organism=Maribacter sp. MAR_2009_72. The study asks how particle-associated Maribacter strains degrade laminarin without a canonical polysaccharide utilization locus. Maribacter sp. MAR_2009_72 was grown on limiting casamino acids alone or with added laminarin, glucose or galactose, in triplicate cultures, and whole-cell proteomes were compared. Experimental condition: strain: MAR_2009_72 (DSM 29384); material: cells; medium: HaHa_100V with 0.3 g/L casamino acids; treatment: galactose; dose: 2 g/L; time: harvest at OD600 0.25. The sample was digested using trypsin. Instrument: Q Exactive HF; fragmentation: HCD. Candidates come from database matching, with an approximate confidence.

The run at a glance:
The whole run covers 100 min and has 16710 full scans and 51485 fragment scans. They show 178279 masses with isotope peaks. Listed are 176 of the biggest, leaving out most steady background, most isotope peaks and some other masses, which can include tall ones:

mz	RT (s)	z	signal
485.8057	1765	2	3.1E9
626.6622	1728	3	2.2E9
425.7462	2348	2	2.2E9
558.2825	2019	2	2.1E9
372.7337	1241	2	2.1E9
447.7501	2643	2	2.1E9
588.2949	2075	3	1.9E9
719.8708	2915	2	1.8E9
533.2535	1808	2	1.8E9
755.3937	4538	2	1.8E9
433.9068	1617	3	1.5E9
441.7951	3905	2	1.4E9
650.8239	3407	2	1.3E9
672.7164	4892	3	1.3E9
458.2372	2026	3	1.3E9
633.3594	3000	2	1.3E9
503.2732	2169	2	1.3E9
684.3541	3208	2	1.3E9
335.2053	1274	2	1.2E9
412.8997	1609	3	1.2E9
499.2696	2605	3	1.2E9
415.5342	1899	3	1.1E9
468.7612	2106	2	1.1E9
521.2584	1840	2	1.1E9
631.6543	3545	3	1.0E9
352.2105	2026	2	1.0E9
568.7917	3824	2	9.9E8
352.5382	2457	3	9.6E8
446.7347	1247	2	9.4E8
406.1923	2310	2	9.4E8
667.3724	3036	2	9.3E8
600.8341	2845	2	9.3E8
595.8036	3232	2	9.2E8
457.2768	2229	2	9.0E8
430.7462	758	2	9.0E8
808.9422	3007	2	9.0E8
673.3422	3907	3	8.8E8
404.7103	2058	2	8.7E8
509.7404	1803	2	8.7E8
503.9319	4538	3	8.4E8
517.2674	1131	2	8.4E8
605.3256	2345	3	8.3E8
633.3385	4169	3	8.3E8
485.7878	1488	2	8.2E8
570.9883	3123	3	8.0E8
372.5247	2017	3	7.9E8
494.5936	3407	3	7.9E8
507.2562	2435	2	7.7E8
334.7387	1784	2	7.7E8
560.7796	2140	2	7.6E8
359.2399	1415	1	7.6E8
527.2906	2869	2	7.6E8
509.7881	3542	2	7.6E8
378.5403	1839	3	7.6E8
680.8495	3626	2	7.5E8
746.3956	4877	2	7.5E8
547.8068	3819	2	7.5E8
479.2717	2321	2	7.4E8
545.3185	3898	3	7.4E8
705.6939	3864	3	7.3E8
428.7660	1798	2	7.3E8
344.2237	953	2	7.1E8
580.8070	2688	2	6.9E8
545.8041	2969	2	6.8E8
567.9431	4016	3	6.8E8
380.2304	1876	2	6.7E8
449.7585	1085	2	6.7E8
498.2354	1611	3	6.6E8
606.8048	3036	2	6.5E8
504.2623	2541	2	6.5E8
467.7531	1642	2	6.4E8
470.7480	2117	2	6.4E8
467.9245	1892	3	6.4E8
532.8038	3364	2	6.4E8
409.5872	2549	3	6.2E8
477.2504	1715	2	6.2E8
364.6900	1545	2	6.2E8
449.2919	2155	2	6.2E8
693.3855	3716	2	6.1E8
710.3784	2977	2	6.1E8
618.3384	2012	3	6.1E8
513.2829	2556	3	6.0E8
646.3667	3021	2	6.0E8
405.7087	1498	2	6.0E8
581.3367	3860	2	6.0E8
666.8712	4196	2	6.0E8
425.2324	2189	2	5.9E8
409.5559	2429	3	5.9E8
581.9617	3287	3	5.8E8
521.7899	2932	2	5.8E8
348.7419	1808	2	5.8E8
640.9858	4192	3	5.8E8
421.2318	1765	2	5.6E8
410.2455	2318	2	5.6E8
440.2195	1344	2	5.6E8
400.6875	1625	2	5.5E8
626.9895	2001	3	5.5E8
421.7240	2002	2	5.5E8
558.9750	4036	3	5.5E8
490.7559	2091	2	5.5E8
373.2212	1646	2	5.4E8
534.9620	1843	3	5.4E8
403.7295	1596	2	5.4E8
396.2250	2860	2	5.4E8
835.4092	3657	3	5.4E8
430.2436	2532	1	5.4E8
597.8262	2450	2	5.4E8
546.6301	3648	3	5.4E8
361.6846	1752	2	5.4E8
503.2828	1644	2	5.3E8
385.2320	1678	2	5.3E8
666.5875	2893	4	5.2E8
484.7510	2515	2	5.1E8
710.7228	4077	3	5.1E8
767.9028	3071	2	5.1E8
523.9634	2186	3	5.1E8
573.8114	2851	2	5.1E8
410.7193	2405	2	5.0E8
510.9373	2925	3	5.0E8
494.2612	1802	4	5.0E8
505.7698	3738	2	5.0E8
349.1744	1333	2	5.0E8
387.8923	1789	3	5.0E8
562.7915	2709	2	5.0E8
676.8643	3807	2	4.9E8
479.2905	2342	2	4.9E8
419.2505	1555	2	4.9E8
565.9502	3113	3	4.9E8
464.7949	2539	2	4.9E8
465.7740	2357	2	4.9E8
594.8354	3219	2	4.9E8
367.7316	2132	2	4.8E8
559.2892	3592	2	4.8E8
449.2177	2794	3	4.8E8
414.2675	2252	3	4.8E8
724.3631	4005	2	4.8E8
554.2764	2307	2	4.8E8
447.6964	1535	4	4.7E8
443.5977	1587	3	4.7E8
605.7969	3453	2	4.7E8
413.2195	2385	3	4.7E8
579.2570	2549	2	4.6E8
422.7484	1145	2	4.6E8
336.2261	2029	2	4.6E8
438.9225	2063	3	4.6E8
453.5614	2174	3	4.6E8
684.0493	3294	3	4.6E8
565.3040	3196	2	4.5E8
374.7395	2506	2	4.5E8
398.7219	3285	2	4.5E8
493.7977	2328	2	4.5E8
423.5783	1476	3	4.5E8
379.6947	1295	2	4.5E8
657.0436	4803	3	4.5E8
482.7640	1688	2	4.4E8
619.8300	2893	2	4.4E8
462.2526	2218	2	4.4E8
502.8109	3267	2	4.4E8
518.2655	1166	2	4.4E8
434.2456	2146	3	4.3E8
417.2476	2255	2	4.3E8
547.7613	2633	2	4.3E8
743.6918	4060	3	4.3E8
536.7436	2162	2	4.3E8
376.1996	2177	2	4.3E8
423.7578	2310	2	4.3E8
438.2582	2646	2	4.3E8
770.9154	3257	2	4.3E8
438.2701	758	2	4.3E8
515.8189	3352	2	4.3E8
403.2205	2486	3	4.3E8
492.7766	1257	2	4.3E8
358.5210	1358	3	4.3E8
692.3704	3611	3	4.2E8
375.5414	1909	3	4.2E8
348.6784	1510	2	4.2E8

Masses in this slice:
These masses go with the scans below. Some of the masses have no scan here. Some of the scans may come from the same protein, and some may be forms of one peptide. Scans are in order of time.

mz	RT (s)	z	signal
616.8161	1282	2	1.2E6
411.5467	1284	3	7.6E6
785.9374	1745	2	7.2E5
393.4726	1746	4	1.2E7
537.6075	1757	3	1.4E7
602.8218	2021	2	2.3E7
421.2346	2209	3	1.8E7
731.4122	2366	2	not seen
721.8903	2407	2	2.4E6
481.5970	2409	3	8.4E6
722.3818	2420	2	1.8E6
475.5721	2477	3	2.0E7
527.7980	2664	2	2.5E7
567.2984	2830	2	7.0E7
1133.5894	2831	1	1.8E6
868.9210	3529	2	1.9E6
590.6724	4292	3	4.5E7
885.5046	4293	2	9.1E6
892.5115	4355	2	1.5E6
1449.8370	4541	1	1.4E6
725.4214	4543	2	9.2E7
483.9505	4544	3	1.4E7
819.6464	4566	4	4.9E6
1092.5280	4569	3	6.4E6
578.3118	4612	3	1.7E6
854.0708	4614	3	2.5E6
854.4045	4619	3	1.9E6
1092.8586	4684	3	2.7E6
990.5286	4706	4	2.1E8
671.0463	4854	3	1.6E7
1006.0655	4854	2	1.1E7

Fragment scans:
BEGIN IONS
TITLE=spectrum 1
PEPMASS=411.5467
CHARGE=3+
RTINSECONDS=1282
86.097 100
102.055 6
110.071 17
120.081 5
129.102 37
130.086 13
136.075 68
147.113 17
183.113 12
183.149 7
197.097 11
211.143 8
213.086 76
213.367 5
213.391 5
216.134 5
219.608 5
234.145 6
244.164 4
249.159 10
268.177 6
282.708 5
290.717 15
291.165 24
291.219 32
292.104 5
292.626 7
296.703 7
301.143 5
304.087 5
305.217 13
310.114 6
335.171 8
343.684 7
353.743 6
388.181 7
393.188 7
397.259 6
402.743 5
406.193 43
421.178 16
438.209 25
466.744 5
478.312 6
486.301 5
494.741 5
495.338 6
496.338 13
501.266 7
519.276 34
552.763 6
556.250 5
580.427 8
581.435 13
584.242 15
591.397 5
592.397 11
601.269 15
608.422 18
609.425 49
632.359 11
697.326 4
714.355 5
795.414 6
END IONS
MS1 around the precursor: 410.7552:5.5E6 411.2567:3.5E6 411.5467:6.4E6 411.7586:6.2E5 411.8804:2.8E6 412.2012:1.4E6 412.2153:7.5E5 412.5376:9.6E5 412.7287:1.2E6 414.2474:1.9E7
What each peak is:
imm L/I: 86.10
imm H: 110.07
y1-18: 129.10
y1-17: 130.09
imm Y: 136.08
y1: 147.11
y2-18: 216.13
b4^2: 219.61
y2: 234.15
y3: 291.17
b5-17^2: 292.63
int. GDH: 310.11
y4-18: 388.18
y4: 406.19
b4-17: 421.18
b4: 438.21
y8^2: 466.74
y5-18: 501.27
y5: 519.28
y10^2: 552.76
b5-17: 584.24
b5: 601.27
y6: 632.36
b6-17: 697.33
b6: 714.36
Peptide call: KGDHYILN(+0.98)GSK [99%]

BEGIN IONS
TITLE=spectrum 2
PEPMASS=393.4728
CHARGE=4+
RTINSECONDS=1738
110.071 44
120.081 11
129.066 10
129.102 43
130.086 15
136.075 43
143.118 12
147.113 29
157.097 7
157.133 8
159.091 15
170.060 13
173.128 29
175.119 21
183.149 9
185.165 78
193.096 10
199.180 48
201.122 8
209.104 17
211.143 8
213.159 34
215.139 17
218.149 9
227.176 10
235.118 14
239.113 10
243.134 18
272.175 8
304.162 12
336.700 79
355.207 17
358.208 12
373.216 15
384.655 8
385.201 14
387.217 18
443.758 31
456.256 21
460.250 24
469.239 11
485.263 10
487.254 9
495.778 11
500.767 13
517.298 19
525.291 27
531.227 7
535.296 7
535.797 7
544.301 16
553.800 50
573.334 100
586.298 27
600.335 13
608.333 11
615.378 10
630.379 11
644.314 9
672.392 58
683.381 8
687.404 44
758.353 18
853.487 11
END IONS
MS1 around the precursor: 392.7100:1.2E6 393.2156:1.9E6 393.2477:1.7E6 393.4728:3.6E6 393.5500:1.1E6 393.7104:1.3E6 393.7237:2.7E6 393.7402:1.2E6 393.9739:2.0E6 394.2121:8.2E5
What each peak is:
imm H: 110.07
y1-18: 129.10
y1-17: 130.09
y1: 147.11
a2: 199.18
y2-17: 201.12
y2: 218.15
b2: 227.18
y3: 355.21
y4: 456.26
y9^2: 495.78
y10-18^2: 535.30
y10-18^2+i: 535.80
y10^2: 544.30
y12^2: 608.33
y6: 683.38
y8: 853.49
Peptide call: IIEGAPHGLNITHAK [99%]

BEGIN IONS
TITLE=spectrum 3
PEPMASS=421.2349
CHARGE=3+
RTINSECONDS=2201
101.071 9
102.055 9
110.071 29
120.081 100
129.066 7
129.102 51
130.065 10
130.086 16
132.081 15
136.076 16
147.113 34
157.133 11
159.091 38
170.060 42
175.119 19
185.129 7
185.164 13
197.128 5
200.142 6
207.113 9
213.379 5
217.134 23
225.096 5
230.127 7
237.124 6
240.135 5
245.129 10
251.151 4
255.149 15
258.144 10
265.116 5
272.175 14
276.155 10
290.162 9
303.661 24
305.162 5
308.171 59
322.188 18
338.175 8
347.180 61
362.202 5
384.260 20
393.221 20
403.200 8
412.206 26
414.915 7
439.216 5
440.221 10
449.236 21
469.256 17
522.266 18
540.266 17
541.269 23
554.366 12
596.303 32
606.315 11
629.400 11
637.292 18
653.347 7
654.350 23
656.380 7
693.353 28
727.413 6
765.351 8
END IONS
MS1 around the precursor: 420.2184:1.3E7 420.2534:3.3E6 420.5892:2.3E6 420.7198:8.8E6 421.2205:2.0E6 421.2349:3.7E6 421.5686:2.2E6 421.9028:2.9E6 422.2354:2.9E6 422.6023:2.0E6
What each peak is:
imm E: 102.06
imm F: 120.08
y1: 175.12
y2-17: 305.16
y2: 322.19
b8-17^2: 362.20
b4: 384.26
y3: 393.22
y4: 522.27
b6: 554.37
y5: 637.29
y7: 765.35
Peptide call: KALAIGADEAFR [99%]

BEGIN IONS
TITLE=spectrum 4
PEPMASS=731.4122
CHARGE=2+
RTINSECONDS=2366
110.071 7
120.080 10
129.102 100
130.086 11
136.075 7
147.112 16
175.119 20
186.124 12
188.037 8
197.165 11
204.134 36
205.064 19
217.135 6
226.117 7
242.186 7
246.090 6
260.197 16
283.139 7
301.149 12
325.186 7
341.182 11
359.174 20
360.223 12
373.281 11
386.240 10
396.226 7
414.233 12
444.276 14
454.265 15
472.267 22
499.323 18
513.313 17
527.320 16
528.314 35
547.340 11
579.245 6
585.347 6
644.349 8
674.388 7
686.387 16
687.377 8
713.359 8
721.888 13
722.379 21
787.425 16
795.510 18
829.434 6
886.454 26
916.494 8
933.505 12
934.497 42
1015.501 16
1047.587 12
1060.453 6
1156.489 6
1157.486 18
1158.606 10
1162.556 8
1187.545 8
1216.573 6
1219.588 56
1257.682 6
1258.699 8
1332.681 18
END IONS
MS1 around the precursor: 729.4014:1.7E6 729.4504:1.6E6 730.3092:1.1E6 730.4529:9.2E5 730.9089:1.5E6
What each peak is:
imm F: 120.08
y1-18: 129.10
y1-17: 130.09
y1: 147.11
b2: 186.12
y2: 204.13
int. PAG: 226.12
b3-18: 283.14
b3: 301.15
int. PAGV: 325.19
y4: 360.22
a4: 386.24
b4-18: 396.23
b4: 414.23
a5: 499.32
b5: 527.32
y6: 528.31
b6: 674.39
y8: 686.39
y9: 787.43
b9: 933.51
y10: 934.50
y11: 1047.59
b12: 1158.61
b13: 1257.68
Peptide call: KGDIIFTGTPAGVGK with an M+1 precursor [99%]

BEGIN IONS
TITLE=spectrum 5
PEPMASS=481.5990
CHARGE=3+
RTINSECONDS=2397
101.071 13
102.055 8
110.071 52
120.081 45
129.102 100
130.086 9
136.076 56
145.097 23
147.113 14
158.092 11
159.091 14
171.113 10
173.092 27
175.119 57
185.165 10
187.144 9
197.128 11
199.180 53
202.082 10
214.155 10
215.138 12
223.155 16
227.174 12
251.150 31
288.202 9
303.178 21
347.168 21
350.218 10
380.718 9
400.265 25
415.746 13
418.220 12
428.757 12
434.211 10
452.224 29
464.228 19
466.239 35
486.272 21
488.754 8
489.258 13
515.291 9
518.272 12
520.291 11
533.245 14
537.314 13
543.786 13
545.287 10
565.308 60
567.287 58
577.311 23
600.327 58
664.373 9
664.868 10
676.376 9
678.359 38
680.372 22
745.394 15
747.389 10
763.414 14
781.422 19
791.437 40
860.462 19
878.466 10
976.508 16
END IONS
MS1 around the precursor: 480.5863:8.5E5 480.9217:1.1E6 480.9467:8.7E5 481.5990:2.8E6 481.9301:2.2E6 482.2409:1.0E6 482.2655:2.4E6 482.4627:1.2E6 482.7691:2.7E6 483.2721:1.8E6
What each peak is:
imm H: 110.07
imm Y: 136.08
y1-17: 158.09
y1: 175.12
a2: 223.16
b2: 251.15
y3: 303.18
b4-18: 434.21
b4: 452.22
y4: 466.24
a5: 537.31
b5: 565.31
y5: 567.29
y6: 680.37
b7-18: 745.39
b7: 763.41
y7: 781.42
y8-18: 860.46
y8: 878.47
Peptide call: HLSNLPTLTYGAR [99%]

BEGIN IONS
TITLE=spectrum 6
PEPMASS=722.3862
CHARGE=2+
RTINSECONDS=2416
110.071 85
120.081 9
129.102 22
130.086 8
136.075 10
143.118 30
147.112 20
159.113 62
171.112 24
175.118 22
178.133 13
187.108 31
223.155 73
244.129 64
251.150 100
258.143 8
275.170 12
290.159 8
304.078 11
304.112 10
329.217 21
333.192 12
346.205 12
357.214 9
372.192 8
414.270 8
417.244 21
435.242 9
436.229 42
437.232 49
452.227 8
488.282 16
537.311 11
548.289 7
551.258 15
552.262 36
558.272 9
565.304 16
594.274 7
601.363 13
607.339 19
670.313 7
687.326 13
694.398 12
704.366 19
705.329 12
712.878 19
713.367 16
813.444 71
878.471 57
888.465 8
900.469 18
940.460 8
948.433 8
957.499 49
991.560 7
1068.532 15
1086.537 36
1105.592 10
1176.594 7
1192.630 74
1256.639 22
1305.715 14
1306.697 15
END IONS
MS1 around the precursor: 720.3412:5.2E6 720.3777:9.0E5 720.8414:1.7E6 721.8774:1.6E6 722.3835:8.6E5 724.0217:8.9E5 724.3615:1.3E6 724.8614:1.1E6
What each peak is:
imm H: 110.07
imm Y: 136.08
y1: 175.12
a2: 223.16
b2: 251.15
b4: 452.23
a5: 537.31
b5-17: 548.29
b5: 565.30
p-18^2: 712.88
p-17^2: 713.37
y8: 878.47
y9: 991.56
y10: 1105.59
y11: 1192.63
y12: 1305.72
Peptide call: HLSNLPTLTYGAR with an M+1 precursor [90%]

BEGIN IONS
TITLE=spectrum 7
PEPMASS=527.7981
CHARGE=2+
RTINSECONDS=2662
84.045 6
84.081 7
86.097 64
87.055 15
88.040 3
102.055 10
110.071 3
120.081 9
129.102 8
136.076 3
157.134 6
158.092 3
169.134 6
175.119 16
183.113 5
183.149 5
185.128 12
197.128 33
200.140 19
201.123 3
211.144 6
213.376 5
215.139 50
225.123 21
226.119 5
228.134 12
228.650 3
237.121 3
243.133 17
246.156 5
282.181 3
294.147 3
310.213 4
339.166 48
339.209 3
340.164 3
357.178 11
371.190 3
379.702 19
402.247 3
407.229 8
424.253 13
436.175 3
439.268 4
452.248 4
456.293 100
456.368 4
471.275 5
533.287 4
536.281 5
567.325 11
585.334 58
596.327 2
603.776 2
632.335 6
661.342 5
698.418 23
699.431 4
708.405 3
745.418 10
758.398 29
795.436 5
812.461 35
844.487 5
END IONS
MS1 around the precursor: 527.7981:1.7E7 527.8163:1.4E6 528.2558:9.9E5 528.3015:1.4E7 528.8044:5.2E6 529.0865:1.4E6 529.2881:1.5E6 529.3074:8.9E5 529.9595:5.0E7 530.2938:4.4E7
What each peak is:
imm E-18: 84.05
imm L/I: 86.10
imm N: 87.06
a1: 102.06
int. IA-28: 157.13
y1-17: 158.09
y1: 175.12
int. IA: 185.13
int. LN-28: 200.14
a2: 215.14
b2-18: 225.12
int. LN: 228.13
y4^2: 228.65
b2: 243.13
y2: 246.16
int. PIA: 282.18
b3-18: 339.17
b3: 357.18
y4-17: 439.27
b4-18: 452.25
y4: 456.29
y5-18: 567.33
y5: 585.33
y6: 698.42
y7-17: 795.44
y7: 812.46
Peptide call: ELNIEPIAR [85%]; alternatively ELNLEPIAR [15%]
The I/L forms fit the peaks equally well.
Probable second peptide in the scan: LPVLTENIR, 2+, precursor 527.82. Ions: b2 211.14, b3 310.21, y3 402.25, y5 632.34, y6 745.42, y7 844.49

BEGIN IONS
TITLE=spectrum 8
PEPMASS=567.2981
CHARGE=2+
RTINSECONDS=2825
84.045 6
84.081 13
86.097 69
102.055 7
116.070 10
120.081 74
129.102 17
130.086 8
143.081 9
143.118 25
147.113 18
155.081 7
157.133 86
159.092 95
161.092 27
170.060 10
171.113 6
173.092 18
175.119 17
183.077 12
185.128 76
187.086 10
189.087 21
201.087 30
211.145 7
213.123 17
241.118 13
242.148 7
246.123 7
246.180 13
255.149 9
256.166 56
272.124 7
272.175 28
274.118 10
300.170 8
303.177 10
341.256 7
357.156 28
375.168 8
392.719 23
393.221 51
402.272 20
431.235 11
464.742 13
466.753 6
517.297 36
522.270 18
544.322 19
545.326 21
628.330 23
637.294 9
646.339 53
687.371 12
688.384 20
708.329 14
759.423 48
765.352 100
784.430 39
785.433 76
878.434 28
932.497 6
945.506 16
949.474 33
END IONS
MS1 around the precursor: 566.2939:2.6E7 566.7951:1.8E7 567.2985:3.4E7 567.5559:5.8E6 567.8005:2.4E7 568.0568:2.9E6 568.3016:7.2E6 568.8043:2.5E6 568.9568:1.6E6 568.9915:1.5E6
Against scan 3, this peptide measures about 128.10 Da lighter. Recurring here: scan 3's y1, y3, y4, y5 and y7. Shifted by that mass: scan 3's b4 to 256.17 (b3 here).
What each peak is:
imm E-18: 84.05
imm L/I: 86.10
imm E: 102.06
imm F: 120.08
a2: 157.13
y1: 175.12
b2: 185.13
int. AIG: 242.15
b3: 256.17
y3: 393.22
y4: 522.27
y5: 637.29
y6: 708.33
y7: 765.35
y8: 878.43
y9: 949.47
Peptide call: ALAIGADEAFR [90%]

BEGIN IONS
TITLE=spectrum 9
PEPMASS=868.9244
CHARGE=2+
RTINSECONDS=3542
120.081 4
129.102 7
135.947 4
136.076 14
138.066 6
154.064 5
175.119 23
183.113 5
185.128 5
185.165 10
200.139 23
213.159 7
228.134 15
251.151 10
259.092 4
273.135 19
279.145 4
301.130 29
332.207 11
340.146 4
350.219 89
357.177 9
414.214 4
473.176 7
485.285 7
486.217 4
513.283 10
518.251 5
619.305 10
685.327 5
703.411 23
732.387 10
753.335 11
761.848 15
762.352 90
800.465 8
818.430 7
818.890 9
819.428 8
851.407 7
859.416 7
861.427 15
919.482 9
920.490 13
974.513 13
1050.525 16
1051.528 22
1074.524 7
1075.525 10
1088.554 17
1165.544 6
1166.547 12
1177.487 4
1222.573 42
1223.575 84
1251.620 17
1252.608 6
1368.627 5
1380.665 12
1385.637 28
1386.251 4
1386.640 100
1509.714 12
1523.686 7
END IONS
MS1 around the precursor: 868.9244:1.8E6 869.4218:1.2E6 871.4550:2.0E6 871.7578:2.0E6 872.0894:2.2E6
What each peak is:
imm Y: 136.08
y1: 175.12
a2: 200.14
b2: 228.13
b3-17: 340.15
b3: 357.18
b4: 486.22
y4: 518.25
y5: 619.31
y6: 732.39
y7: 861.43
y8: 974.51
y9: 1088.55
y10: 1251.62
y11: 1380.67
y12: 1509.71
Peptide call: NLEEYNLEITDEVR [99%]

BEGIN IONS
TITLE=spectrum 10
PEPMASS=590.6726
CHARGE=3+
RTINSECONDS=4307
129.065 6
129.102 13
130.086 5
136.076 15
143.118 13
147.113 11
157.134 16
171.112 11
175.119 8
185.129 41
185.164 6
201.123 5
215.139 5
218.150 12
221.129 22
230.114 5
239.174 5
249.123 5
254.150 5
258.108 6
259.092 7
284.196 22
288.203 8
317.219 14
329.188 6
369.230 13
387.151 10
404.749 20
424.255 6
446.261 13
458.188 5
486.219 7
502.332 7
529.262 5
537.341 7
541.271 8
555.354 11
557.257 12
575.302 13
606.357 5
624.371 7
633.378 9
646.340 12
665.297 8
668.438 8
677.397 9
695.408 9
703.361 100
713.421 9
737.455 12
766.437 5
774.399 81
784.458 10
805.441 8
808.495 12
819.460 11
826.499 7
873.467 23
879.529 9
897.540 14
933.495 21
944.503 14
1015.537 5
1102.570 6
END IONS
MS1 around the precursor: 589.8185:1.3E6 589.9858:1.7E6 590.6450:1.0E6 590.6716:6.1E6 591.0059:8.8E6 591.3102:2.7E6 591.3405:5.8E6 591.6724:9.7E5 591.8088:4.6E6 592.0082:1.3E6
What each peak is:
int. AG: 129.07
y1-18: 129.10
y1-17: 130.09
int. AV-28: 143.12
y1: 147.11
a2: 157.13
int. AV: 171.11
b2: 185.13
y2-17: 201.12
int. LT: 215.14
y2: 218.15
int. SAA: 230.11
int. GAE: 258.11
int. EE: 259.09
b3: 284.20
y3: 317.22
int. GAEE: 387.15
y4: 446.26
b6-18: 537.34
b6: 555.35
y5: 575.30
y6: 646.34
b7: 668.44
y7: 703.36
b8-18: 737.46
y8: 774.40
b9-18: 808.50
b9: 826.50
y9: 873.47
b10-18: 879.53
b10: 897.54
y10: 944.50
y11: 1015.54
y12: 1102.57
Peptide call: IAVLTGLSAAVAGAEEVAK [99%]

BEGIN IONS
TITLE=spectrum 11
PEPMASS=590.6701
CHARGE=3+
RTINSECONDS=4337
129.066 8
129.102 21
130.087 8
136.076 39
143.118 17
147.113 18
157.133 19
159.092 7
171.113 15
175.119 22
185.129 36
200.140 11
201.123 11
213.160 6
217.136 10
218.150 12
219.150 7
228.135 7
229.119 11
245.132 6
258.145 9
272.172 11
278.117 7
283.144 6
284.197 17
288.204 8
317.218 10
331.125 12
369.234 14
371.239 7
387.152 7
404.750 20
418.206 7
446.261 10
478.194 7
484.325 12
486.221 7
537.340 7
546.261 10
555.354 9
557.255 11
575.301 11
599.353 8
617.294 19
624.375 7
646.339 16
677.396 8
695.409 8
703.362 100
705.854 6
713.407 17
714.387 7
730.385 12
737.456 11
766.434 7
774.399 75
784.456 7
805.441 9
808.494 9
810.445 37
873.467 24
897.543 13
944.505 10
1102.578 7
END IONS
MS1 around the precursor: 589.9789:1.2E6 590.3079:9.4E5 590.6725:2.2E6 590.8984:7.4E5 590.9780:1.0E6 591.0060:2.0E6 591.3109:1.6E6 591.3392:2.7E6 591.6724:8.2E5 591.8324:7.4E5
The same precursor as scan 10. Shared peaks include that scan's y4, y5, y6, y7, y8, y9, y10 and y12.
What each peak is:
int. AG: 129.07
y1-18: 129.10
y1-17: 130.09
int. AV-28: 143.12
y1: 147.11
a2: 157.13
int. AV: 171.11
b2: 185.13
y2-18: 200.14
y2-17: 201.12
int. VL: 213.16
y2: 218.15
int. VAG: 228.14
int. EV: 229.12
b3: 284.20
y3: 317.22
int. GAEE: 387.15
y4: 446.26
b6-18: 537.34
b6: 555.35
y5: 575.30
y6: 646.34
y7: 703.36
b8-18: 737.46
y8: 774.40
b9-18: 808.49
y9: 873.47
b10: 897.54
y10: 944.51
y12: 1102.58
Peptide call: IAVLTGLSAAVAGAEEVAK [99%]
Probable second peptide in the scan: SGLFYYNLPNDLVPR, 3+, precursor 589.97. Ions: y1 175.12, b3 258.15, y2 272.17, y3 371.24, y4 484.33, y5 599.35, y7 810.45

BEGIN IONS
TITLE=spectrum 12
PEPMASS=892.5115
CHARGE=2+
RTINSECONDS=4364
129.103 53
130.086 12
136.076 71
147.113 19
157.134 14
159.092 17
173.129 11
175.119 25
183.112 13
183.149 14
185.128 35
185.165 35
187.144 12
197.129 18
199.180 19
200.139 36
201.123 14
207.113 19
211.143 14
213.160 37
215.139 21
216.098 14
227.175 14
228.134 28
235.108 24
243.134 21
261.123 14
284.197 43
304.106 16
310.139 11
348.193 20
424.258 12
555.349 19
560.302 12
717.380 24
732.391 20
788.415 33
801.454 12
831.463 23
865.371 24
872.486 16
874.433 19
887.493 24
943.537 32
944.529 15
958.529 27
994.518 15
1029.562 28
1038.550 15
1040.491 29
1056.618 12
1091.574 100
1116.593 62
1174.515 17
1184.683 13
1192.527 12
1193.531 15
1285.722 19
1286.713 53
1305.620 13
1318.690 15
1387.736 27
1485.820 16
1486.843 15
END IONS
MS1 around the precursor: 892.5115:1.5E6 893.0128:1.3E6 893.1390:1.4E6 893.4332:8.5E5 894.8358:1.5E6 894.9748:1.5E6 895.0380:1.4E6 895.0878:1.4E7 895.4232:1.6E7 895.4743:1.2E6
What each peak is:
y1-18: 129.10
y1-17: 130.09
y1: 147.11
a2: 157.13
b2: 185.13
y2-18: 200.14
y2-17: 201.12
int. VAG: 228.13
b3: 284.20
b6: 555.35
y7: 717.38
y8: 788.42
y9: 887.49
y10: 958.53
y11: 1029.56
y12: 1116.59
y14: 1286.71
y15: 1387.74
Peptide call: IAVLTGLSAAVAGAEE(+14.02)VAK [45%]; alternatively IAVLTGLSAAVAGAE(+14.02)EVAK [45%]
Too few site-determining ions to place the modification firmly.

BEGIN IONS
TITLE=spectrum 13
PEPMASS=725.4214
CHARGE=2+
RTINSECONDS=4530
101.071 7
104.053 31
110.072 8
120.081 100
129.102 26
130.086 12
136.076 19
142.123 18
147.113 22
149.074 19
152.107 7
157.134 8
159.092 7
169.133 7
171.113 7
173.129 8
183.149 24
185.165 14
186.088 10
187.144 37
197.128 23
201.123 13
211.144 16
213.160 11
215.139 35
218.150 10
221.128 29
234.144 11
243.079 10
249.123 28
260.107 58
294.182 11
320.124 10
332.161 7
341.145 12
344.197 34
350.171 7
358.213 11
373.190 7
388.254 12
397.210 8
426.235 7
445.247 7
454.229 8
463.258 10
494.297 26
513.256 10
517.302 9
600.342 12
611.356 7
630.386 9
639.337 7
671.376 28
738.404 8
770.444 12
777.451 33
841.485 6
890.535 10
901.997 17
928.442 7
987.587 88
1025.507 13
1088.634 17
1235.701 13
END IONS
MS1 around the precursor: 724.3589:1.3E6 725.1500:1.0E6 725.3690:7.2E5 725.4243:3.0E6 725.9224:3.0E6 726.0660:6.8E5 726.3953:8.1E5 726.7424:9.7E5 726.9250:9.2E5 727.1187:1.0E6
What each peak is:
imm F: 120.08
y1-18: 129.10
y1-17: 130.09
y1: 147.11
int. AV: 171.11
int. PI-28: 183.15
a2: 187.14
b2-18: 197.13
y2-17: 201.12
int. PI: 211.14
b2: 215.14
y2: 218.15
int. TF-28: 221.13
int. TF: 249.12
int. TFT-18: 332.16
b3-18: 344.20
int. TFT: 350.17
int. PIF: 358.21
y4: 388.25
b4-18: 445.25
b4: 463.26
y9^2: 494.30
y5: 517.30
int. PIFLE: 600.34
y6: 630.39
int. PIFLEA: 671.38
y7: 777.45
y8: 890.54
y9: 987.59
y10: 1088.63
y11: 1235.70
Peptide call: LTFTPIFLEAVAK [99%]

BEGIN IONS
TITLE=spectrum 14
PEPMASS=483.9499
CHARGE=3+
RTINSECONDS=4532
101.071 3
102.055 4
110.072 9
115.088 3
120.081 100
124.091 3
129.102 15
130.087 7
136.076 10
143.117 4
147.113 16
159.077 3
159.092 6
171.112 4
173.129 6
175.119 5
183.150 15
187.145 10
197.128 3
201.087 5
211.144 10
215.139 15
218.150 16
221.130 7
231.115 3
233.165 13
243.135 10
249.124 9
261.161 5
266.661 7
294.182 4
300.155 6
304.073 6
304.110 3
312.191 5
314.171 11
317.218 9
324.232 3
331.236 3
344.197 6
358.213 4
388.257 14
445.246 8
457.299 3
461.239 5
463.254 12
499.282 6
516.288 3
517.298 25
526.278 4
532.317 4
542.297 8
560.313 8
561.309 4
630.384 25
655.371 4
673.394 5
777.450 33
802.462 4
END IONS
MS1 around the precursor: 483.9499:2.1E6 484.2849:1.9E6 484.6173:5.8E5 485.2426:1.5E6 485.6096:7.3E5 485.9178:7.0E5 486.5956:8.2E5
The same neutral mass as scan 13, in a different charge state and at about the same time. Shared peaks include scan 13's b2, b4, y1, y2, y4, y5, y6 and y7.
What each peak is:
imm E: 102.06
imm F: 120.08
y1-18: 129.10
y1-17: 130.09
int. AV-28: 143.12
y1: 147.11
int. AV: 171.11
int. PI-28: 183.15
a2: 187.15
b2-18: 197.13
int. EA: 201.09
int. PI: 211.14
b2: 215.14
y2: 218.15
int. TF-28: 221.13
int. TF-18: 231.12
int. IF-28: 233.17
int. LE: 243.14
int. TF: 249.12
int. IF: 261.16
int. TPI-18: 294.18
int. EAV: 300.16
int. TPI: 312.19
int. LEA: 314.17
y3: 317.22
b3-18: 344.20
int. PIF: 358.21
y4: 388.26
b4-18: 445.25
int. FLEA: 461.24
b4: 463.25
y5-18: 499.28
y5: 517.30
b5-18: 542.30
b5: 560.31
y6: 630.38
b6: 673.39
y7: 777.45
Peptide call: LTFTPIFLEAVAK [99%]

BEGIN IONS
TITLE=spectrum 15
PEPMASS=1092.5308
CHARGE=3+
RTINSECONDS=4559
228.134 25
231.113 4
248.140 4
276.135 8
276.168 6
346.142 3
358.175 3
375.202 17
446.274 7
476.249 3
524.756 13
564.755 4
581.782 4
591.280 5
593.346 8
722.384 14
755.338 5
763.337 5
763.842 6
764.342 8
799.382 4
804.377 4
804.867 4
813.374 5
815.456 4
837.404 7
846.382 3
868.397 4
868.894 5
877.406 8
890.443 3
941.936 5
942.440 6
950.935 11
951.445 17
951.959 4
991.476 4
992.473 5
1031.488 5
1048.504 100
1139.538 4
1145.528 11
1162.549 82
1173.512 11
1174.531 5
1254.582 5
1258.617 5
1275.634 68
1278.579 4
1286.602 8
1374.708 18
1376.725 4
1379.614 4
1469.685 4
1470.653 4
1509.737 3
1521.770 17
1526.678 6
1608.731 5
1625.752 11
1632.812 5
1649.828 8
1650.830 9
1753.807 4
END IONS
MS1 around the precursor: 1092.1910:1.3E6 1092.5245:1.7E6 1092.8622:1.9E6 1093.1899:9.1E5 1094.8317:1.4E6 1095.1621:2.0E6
What each peak is:
b2: 228.13
int. QF-28: 248.14
int. QF: 276.14
y2: 276.17
b3-17: 358.18
b3: 375.20
y4: 446.27
b4: 476.25
y9^2: 524.76
y10^2: 581.78
b5: 591.28
y5: 593.35
y6: 722.38
b14-17^2: 755.34
b7: 763.34
b14^2: 763.84
b14^2+i: 764.34
b15-18^2: 804.38
b15-17^2: 804.87
b15^2: 813.37
y7: 837.40
b16-18^2: 868.40
b16-17^2: 868.89
b16^2: 877.41
b17-18^2: 941.94
b17-17^2: 942.44
b17^2: 950.94
y8: 951.45
y17-17^2: 951.96
b18-18^2: 991.48
b9: 992.47
y9-17: 1031.49
y9: 1048.50
b10: 1139.54
y10-17: 1145.53
y10: 1162.55
b11: 1254.58
y11-17: 1258.62
y11: 1275.63
y12: 1374.71
y13: 1521.77
b14: 1526.68
b15-17: 1608.73
b15: 1625.75
y14-17: 1632.81
y14: 1649.83
y14+i: 1650.83
b16: 1753.81
Peptide call: INFTDGDTKFDTNGVQFVINPNDEFGLTR with an M+1 precursor [99%]

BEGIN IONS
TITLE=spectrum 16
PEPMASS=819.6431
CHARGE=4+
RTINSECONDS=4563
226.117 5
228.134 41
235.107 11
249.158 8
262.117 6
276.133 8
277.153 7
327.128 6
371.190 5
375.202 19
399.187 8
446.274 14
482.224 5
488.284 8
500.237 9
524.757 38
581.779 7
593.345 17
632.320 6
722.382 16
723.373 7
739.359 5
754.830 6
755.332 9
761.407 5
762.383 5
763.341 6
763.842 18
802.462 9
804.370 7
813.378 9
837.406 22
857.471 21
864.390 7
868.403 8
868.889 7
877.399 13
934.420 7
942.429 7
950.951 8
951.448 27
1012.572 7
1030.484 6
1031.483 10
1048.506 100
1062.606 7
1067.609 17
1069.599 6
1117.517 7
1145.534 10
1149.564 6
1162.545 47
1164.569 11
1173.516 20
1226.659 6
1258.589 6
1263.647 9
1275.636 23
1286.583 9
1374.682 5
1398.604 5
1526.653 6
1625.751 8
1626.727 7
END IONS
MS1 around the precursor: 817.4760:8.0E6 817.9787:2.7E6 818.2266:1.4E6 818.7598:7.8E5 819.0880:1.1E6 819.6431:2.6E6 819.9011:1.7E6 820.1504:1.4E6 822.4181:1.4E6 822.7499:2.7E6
What each peak is:
b2: 228.13
int. NF: 262.12
int. QF: 276.13
int. PND: 327.13
b3: 375.20
y4: 446.27
int. QFVI: 488.28
y9^2: 524.76
y10^2: 581.78
y5: 593.35
y6: 722.38
b14-18^2: 754.83
b14-17^2: 755.33
b14^2: 763.84
b15-18^2: 804.37
b15^2: 813.38
y7: 837.41
b8: 864.39
b16-18^2: 868.40
b16-17^2: 868.89
b16^2: 877.40
y8-17: 934.42
b17-17^2: 942.43
b17^2: 950.95
y8: 951.45
y9-18: 1030.48
y9-17: 1031.48
y9: 1048.51
y10-17: 1145.53
y10: 1162.55
y11-17: 1258.59
y11: 1275.64
y12: 1374.68
b14: 1526.65
b15: 1625.75
Peptide call: INFTDGDTKFDTNGVQFVINPNDEFGLTR with an M+1 precursor [95%]

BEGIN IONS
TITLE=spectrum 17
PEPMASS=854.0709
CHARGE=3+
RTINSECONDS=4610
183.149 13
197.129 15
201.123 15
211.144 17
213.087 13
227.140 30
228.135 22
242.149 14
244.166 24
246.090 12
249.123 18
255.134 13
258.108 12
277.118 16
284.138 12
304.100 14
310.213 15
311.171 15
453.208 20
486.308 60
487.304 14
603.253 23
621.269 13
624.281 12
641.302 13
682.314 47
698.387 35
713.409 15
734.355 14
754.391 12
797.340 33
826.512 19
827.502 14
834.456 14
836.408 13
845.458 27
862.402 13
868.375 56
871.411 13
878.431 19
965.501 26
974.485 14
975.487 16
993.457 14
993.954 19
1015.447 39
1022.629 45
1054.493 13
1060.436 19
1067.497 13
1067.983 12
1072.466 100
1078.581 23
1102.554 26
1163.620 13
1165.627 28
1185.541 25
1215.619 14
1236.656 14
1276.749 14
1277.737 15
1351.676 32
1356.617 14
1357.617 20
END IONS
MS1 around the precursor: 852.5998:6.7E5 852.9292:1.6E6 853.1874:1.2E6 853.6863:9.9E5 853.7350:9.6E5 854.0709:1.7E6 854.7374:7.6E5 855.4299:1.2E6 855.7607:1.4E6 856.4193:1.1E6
What each peak is:
a2: 249.12
b2: 277.12
y3: 453.21
b5-18: 603.25
b5: 621.27
y5: 682.31
b6: 734.36
y6: 797.34
y7: 868.38
y8: 1015.45
y9: 1072.47
y10: 1185.54
y12: 1356.62
b12-17: 1357.62
Peptide call: EFMNVLLNNQGNLGFADTQYDR with an M+1 precursor [90%]

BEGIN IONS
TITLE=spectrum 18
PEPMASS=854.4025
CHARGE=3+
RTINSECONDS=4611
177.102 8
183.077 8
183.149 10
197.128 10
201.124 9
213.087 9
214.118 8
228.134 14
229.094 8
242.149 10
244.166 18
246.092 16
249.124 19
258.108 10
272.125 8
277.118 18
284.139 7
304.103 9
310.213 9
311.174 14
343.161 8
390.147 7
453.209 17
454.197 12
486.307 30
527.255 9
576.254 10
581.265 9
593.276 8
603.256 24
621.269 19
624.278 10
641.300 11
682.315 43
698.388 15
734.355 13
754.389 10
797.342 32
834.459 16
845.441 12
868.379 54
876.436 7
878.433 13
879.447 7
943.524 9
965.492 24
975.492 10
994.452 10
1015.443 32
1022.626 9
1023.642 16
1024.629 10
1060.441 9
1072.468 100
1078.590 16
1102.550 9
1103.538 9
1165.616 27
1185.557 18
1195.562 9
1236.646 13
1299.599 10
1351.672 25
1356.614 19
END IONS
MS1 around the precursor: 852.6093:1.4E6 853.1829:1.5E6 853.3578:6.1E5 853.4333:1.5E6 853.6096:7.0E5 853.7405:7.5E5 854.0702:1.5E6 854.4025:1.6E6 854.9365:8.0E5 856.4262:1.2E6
What each peak is:
int. NV: 214.12
int. LN: 228.13
int. NN: 229.09
int. MN: 246.09
a2: 249.12
b2: 277.12
b3-18: 390.15
y3: 453.21
y4: 581.27
y10^2: 593.28
b5-18: 603.26
b5: 621.27
y11-18^2: 641.30
y5: 682.32
b6: 734.36
y6: 797.34
y7: 868.38
y8: 1015.44
y9: 1072.47
y10: 1185.56
y11: 1299.60
y12: 1356.61
Peptide call: EFMNVLLNNQGNLGFADTQYDR with an M+2 precursor [70%]; alternatively EFMNVLLN(+0.98)NQGNLGFADTQYDR with an M+1 precursor [15%]; alternatively EFMNVLLNN(+0.98)QGNLGFADTQYDR with an M+1 precursor [10%]
A deamidated peptide is hard to tell from a heavier isotope of the unmodified one.

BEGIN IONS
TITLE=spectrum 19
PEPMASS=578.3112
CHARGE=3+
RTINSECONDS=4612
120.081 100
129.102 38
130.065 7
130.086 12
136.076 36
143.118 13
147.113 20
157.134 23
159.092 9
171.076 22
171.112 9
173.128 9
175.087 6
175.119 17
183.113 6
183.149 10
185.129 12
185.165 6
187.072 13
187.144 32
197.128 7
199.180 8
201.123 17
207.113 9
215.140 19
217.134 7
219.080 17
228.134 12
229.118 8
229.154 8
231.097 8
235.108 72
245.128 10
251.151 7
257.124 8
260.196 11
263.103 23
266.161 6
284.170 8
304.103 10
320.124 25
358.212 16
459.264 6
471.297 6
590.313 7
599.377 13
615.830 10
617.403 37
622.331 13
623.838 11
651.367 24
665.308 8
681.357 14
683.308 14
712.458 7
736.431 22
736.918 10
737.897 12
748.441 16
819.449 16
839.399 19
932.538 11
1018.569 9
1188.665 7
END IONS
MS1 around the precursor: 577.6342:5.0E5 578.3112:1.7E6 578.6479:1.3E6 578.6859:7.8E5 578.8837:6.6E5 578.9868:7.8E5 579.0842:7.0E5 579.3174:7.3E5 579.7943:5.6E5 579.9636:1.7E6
What each peak is:
imm F: 120.08
y1-18: 129.10
y1-17: 130.09
y1: 147.11
a2: 157.13
b2: 185.13
y3^2: 187.14
y2: 260.20
int. PFL: 358.21
int. PFLL: 471.30
y5: 617.40
y6: 748.44
Peptide call: ALTEVEENVMPFLLK [90%]

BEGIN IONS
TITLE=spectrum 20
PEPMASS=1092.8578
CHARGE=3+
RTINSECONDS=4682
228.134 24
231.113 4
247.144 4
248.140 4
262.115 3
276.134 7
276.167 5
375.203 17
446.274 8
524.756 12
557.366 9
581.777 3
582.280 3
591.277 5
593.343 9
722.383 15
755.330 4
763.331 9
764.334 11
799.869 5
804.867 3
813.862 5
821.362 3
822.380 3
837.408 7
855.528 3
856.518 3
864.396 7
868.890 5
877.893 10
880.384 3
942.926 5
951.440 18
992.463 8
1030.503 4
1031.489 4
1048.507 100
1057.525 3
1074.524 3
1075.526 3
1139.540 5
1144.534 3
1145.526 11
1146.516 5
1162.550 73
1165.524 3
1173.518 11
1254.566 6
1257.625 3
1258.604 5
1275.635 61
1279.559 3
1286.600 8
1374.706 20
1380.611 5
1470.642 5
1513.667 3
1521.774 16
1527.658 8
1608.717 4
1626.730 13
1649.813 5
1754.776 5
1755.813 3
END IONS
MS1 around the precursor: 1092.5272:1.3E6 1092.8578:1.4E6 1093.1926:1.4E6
What each peak is:
b2: 228.13
int. FV: 247.14
int. QF-28: 248.14
int. QF: 276.13
y2: 276.17
b3: 375.20
y4: 446.27
y9^2: 524.76
y10^2: 581.78
y10^2+i: 582.28
b5: 591.28
y5: 593.34
y6: 722.38
b14-18^2: 755.33
b7: 763.33
b14^2: 764.33
b15-18^2: 804.87
b15^2: 813.86
y7: 837.41
b16-18^2: 868.89
b16^2: 877.89
b17-17^2: 942.93
b9: 992.46
y9-18: 1030.50
y9-17: 1031.49
y9: 1048.51
b10: 1139.54
y10-18: 1144.53
y10-17: 1145.53
y10: 1162.55
b11: 1254.57
y11-18: 1257.63
y11-17: 1258.60
y11: 1275.64
y12: 1374.71
b13: 1470.64
y13: 1521.77
b14: 1527.66
b15-18: 1608.72
b15: 1626.73
y14: 1649.81
b16: 1754.78
Peptide call: INFTDGDTKFDTN(+0.98)GVQFVINPNDEFGLTR with an M+1 precursor [90%]

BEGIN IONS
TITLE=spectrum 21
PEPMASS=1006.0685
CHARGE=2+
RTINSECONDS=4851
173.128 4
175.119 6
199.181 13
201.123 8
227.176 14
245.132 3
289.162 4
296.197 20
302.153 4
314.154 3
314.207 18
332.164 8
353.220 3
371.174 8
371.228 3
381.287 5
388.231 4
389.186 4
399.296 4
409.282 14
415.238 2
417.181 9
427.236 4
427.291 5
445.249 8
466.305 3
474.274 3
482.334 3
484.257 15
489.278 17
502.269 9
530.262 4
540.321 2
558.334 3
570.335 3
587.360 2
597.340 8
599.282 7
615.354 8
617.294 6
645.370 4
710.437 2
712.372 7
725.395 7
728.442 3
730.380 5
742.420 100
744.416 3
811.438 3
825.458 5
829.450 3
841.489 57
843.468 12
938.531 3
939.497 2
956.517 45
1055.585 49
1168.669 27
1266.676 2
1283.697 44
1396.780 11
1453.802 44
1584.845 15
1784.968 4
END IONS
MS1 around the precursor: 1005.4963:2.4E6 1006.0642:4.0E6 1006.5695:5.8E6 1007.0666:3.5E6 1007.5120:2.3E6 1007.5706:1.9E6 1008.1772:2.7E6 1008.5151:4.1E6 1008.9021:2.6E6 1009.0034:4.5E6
What each peak is:
int. IS-28: 173.13
y1: 175.12
a2: 199.18
int. IS: 201.12
b2: 227.18
int. LM: 245.13
y2: 289.16
b3-18: 296.20
int. LMG: 302.15
int. SLM-18: 314.15
b3: 314.21
int. SLM: 332.16
int. VPGV: 353.22
y3: 388.23
int. SLMG: 389.19
a4: 399.30
b4-18: 409.28
int. LMGL: 415.24
int. MGLD: 417.18
b4: 427.29
int. ISLM: 445.25
y4: 489.28
b5-18: 540.32
b5: 558.33
y5-18: 570.34
a6: 587.36
b6-18: 597.34
b6: 615.35
y6: 645.37
y7-17: 725.40
b7: 728.44
y7: 742.42
b8-18: 825.46
y8: 841.49
b8: 843.47
b9-18: 938.53
y9-17: 939.50
y9: 956.52
y10: 1055.59
y11: 1168.67
y12-17: 1266.68
y12: 1283.70
y13: 1396.78
y14: 1453.80
y15: 1584.85
y17: 1784.97
Peptide call: LISLMGLDIVDVPGVTVNR [99%]

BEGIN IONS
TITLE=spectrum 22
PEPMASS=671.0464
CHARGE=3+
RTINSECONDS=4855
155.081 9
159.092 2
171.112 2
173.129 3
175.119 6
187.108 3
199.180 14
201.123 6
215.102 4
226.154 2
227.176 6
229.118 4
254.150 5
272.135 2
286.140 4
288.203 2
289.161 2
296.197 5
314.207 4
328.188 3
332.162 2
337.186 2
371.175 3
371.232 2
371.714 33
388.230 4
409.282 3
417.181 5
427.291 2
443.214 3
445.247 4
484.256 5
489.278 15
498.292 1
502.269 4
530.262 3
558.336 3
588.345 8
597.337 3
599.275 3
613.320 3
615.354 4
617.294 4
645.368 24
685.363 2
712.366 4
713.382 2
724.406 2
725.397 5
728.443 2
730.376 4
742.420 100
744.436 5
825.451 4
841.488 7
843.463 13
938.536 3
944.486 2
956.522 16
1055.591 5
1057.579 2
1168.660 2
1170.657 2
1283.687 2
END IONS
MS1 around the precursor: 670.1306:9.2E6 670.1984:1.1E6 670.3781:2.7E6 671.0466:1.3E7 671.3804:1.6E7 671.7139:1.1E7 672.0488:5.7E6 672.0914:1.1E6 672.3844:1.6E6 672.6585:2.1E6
The same neutral mass as scan 21, in a different charge state and at about the same time. Recurring here: that scan's y4, y6, y7, y8, y9, y10, y11 and y12.
What each peak is:
int. PG: 155.08
int. GL: 171.11
int. IS-28: 173.13
y1: 175.12
int. VD-28: 187.11
a2: 199.18
int. IS: 201.12
int. VD: 215.10
b2: 227.18
int. LD: 229.12
int. VPG: 254.15
y2-17: 272.14
int. GLD: 286.14
y2: 289.16
b3-18: 296.20
b3: 314.21
int. DIV: 328.19
int. SLM: 332.16
y7^2: 371.71
y3: 388.23
b4-18: 409.28
int. MGLD: 417.18
b4: 427.29
int. DIVD: 443.21
int. ISLM: 445.25
y4: 489.28
b5: 558.34
y5: 588.35
b6-18: 597.34
b6: 615.35
y6: 645.37
y7-18: 724.41
y7-17: 725.40
b7: 728.44
y7: 742.42
b8-18: 825.45
y8: 841.49
b8: 843.46
b9-18: 938.54
y9: 956.52
y10: 1055.59
y11: 1168.66
y12: 1283.69
Peptide call: LISLMGLDIVDVPGVTVNR [99%]

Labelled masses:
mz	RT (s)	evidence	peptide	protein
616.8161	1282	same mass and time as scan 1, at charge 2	KGDHYILN(+0.98)GSK	-
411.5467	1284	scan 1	KGDHYILN(+0.98)GSK	-
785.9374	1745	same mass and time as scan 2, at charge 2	IIEGAPHGLNITHAK	-
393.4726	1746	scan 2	IIEGAPHGLNITHAK	-
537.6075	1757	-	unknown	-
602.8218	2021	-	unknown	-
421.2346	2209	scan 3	KALAIGADEAFR	Electron transfer flavoprotein subunit beta (A0A1H4JLH1)
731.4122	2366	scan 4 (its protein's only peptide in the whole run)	KGDIIFTGTPAGVGK with an M+1 precursor	2-keto-4-pentenoate hydratase/2-oxohepta-3-ene-1,7-dioic acid hydratase (Catechol pathway) (A0A1H4J5K8) (rests on one peptide)
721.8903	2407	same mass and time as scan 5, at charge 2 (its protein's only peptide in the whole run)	HLSNLPTLTYGAR	Uncharacterized protein (A0A223V184) (rests on one peptide)
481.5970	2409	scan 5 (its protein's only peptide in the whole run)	HLSNLPTLTYGAR	Uncharacterized protein (A0A223V184) (rests on one peptide)
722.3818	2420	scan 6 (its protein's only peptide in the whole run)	HLSNLPTLTYGAR with an M+1 precursor	Uncharacterized protein (A0A223V184) (rests on one peptide)
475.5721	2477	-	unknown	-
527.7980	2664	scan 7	ELNIEPIAR	acetyl-CoA C-acyltransferase (A0ABU7IV79)
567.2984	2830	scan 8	ALAIGADEAFR	Electron transfer flavoprotein subunit beta (A0A1H4JLH1)
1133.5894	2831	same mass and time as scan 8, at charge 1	ALAIGADEAFR	Electron transfer flavoprotein subunit beta (A0A1H4JLH1)
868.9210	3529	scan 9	NLEEYNLEITDEVR	-
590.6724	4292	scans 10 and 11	IAVLTGLSAAVAGAEEVAK	-
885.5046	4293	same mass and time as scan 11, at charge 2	IAVLTGLSAAVAGAEEVAK	-
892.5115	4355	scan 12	IAVLTGLSAAVAGAEE(+14.02)VAK (site uncertain)	-
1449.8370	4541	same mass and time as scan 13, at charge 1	LTFTPIFLEAVAK	-
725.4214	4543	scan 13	LTFTPIFLEAVAK	-
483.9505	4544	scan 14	LTFTPIFLEAVAK	-
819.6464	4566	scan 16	INFTDGDTKFDTNGVQFVINPNDEFGLTR with an M+1 precursor	Electron transfer flavoprotein subunit beta (A0A1H4JLH1)
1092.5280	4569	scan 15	INFTDGDTKFDTNGVQFVINPNDEFGLTR with an M+1 precursor	Electron transfer flavoprotein subunit beta (A0A1H4JLH1)
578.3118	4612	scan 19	ALTEVEENVMPFLLK	-
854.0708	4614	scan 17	EFMNVLLNNQGNLGFADTQYDR with an M+1 precursor	-
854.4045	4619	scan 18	EFMNVLLNNQGNLGFADTQYDR with an M+2 precursor (uncertain)	-
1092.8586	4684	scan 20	INFTDGDTKFDTN(+0.98)GVQFVINPNDEFGLTR with an M+1 precursor	Electron transfer flavoprotein subunit beta (A0A1H4JLH1)
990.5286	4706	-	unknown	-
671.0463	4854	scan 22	LISLMGLDIVDVPGVTVNR	acetyl-CoA C-acyltransferase (A0ABU7IV79)
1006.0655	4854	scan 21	LISLMGLDIVDVPGVTVNR	acetyl-CoA C-acyltransferase (A0ABU7IV79)

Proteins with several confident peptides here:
- Scans 3, 8, 15, 16 and 20: 3 peptides of Electron transfer flavoprotein subunit beta (SAMN05192540_0426, A0A1H4JLH1, Maribacter dokdonensis). These scans cover residues 17-45 and 73-84 of its 246 residues.
- Scans 7, 21 and 22: 2 peptides of acetyl-CoA C-acyltransferase (V1I91_12275, A0ABU7IV79, Maribacter cobaltidurans). These scans cover residues 71-89 and 267-275 of its 396 residues.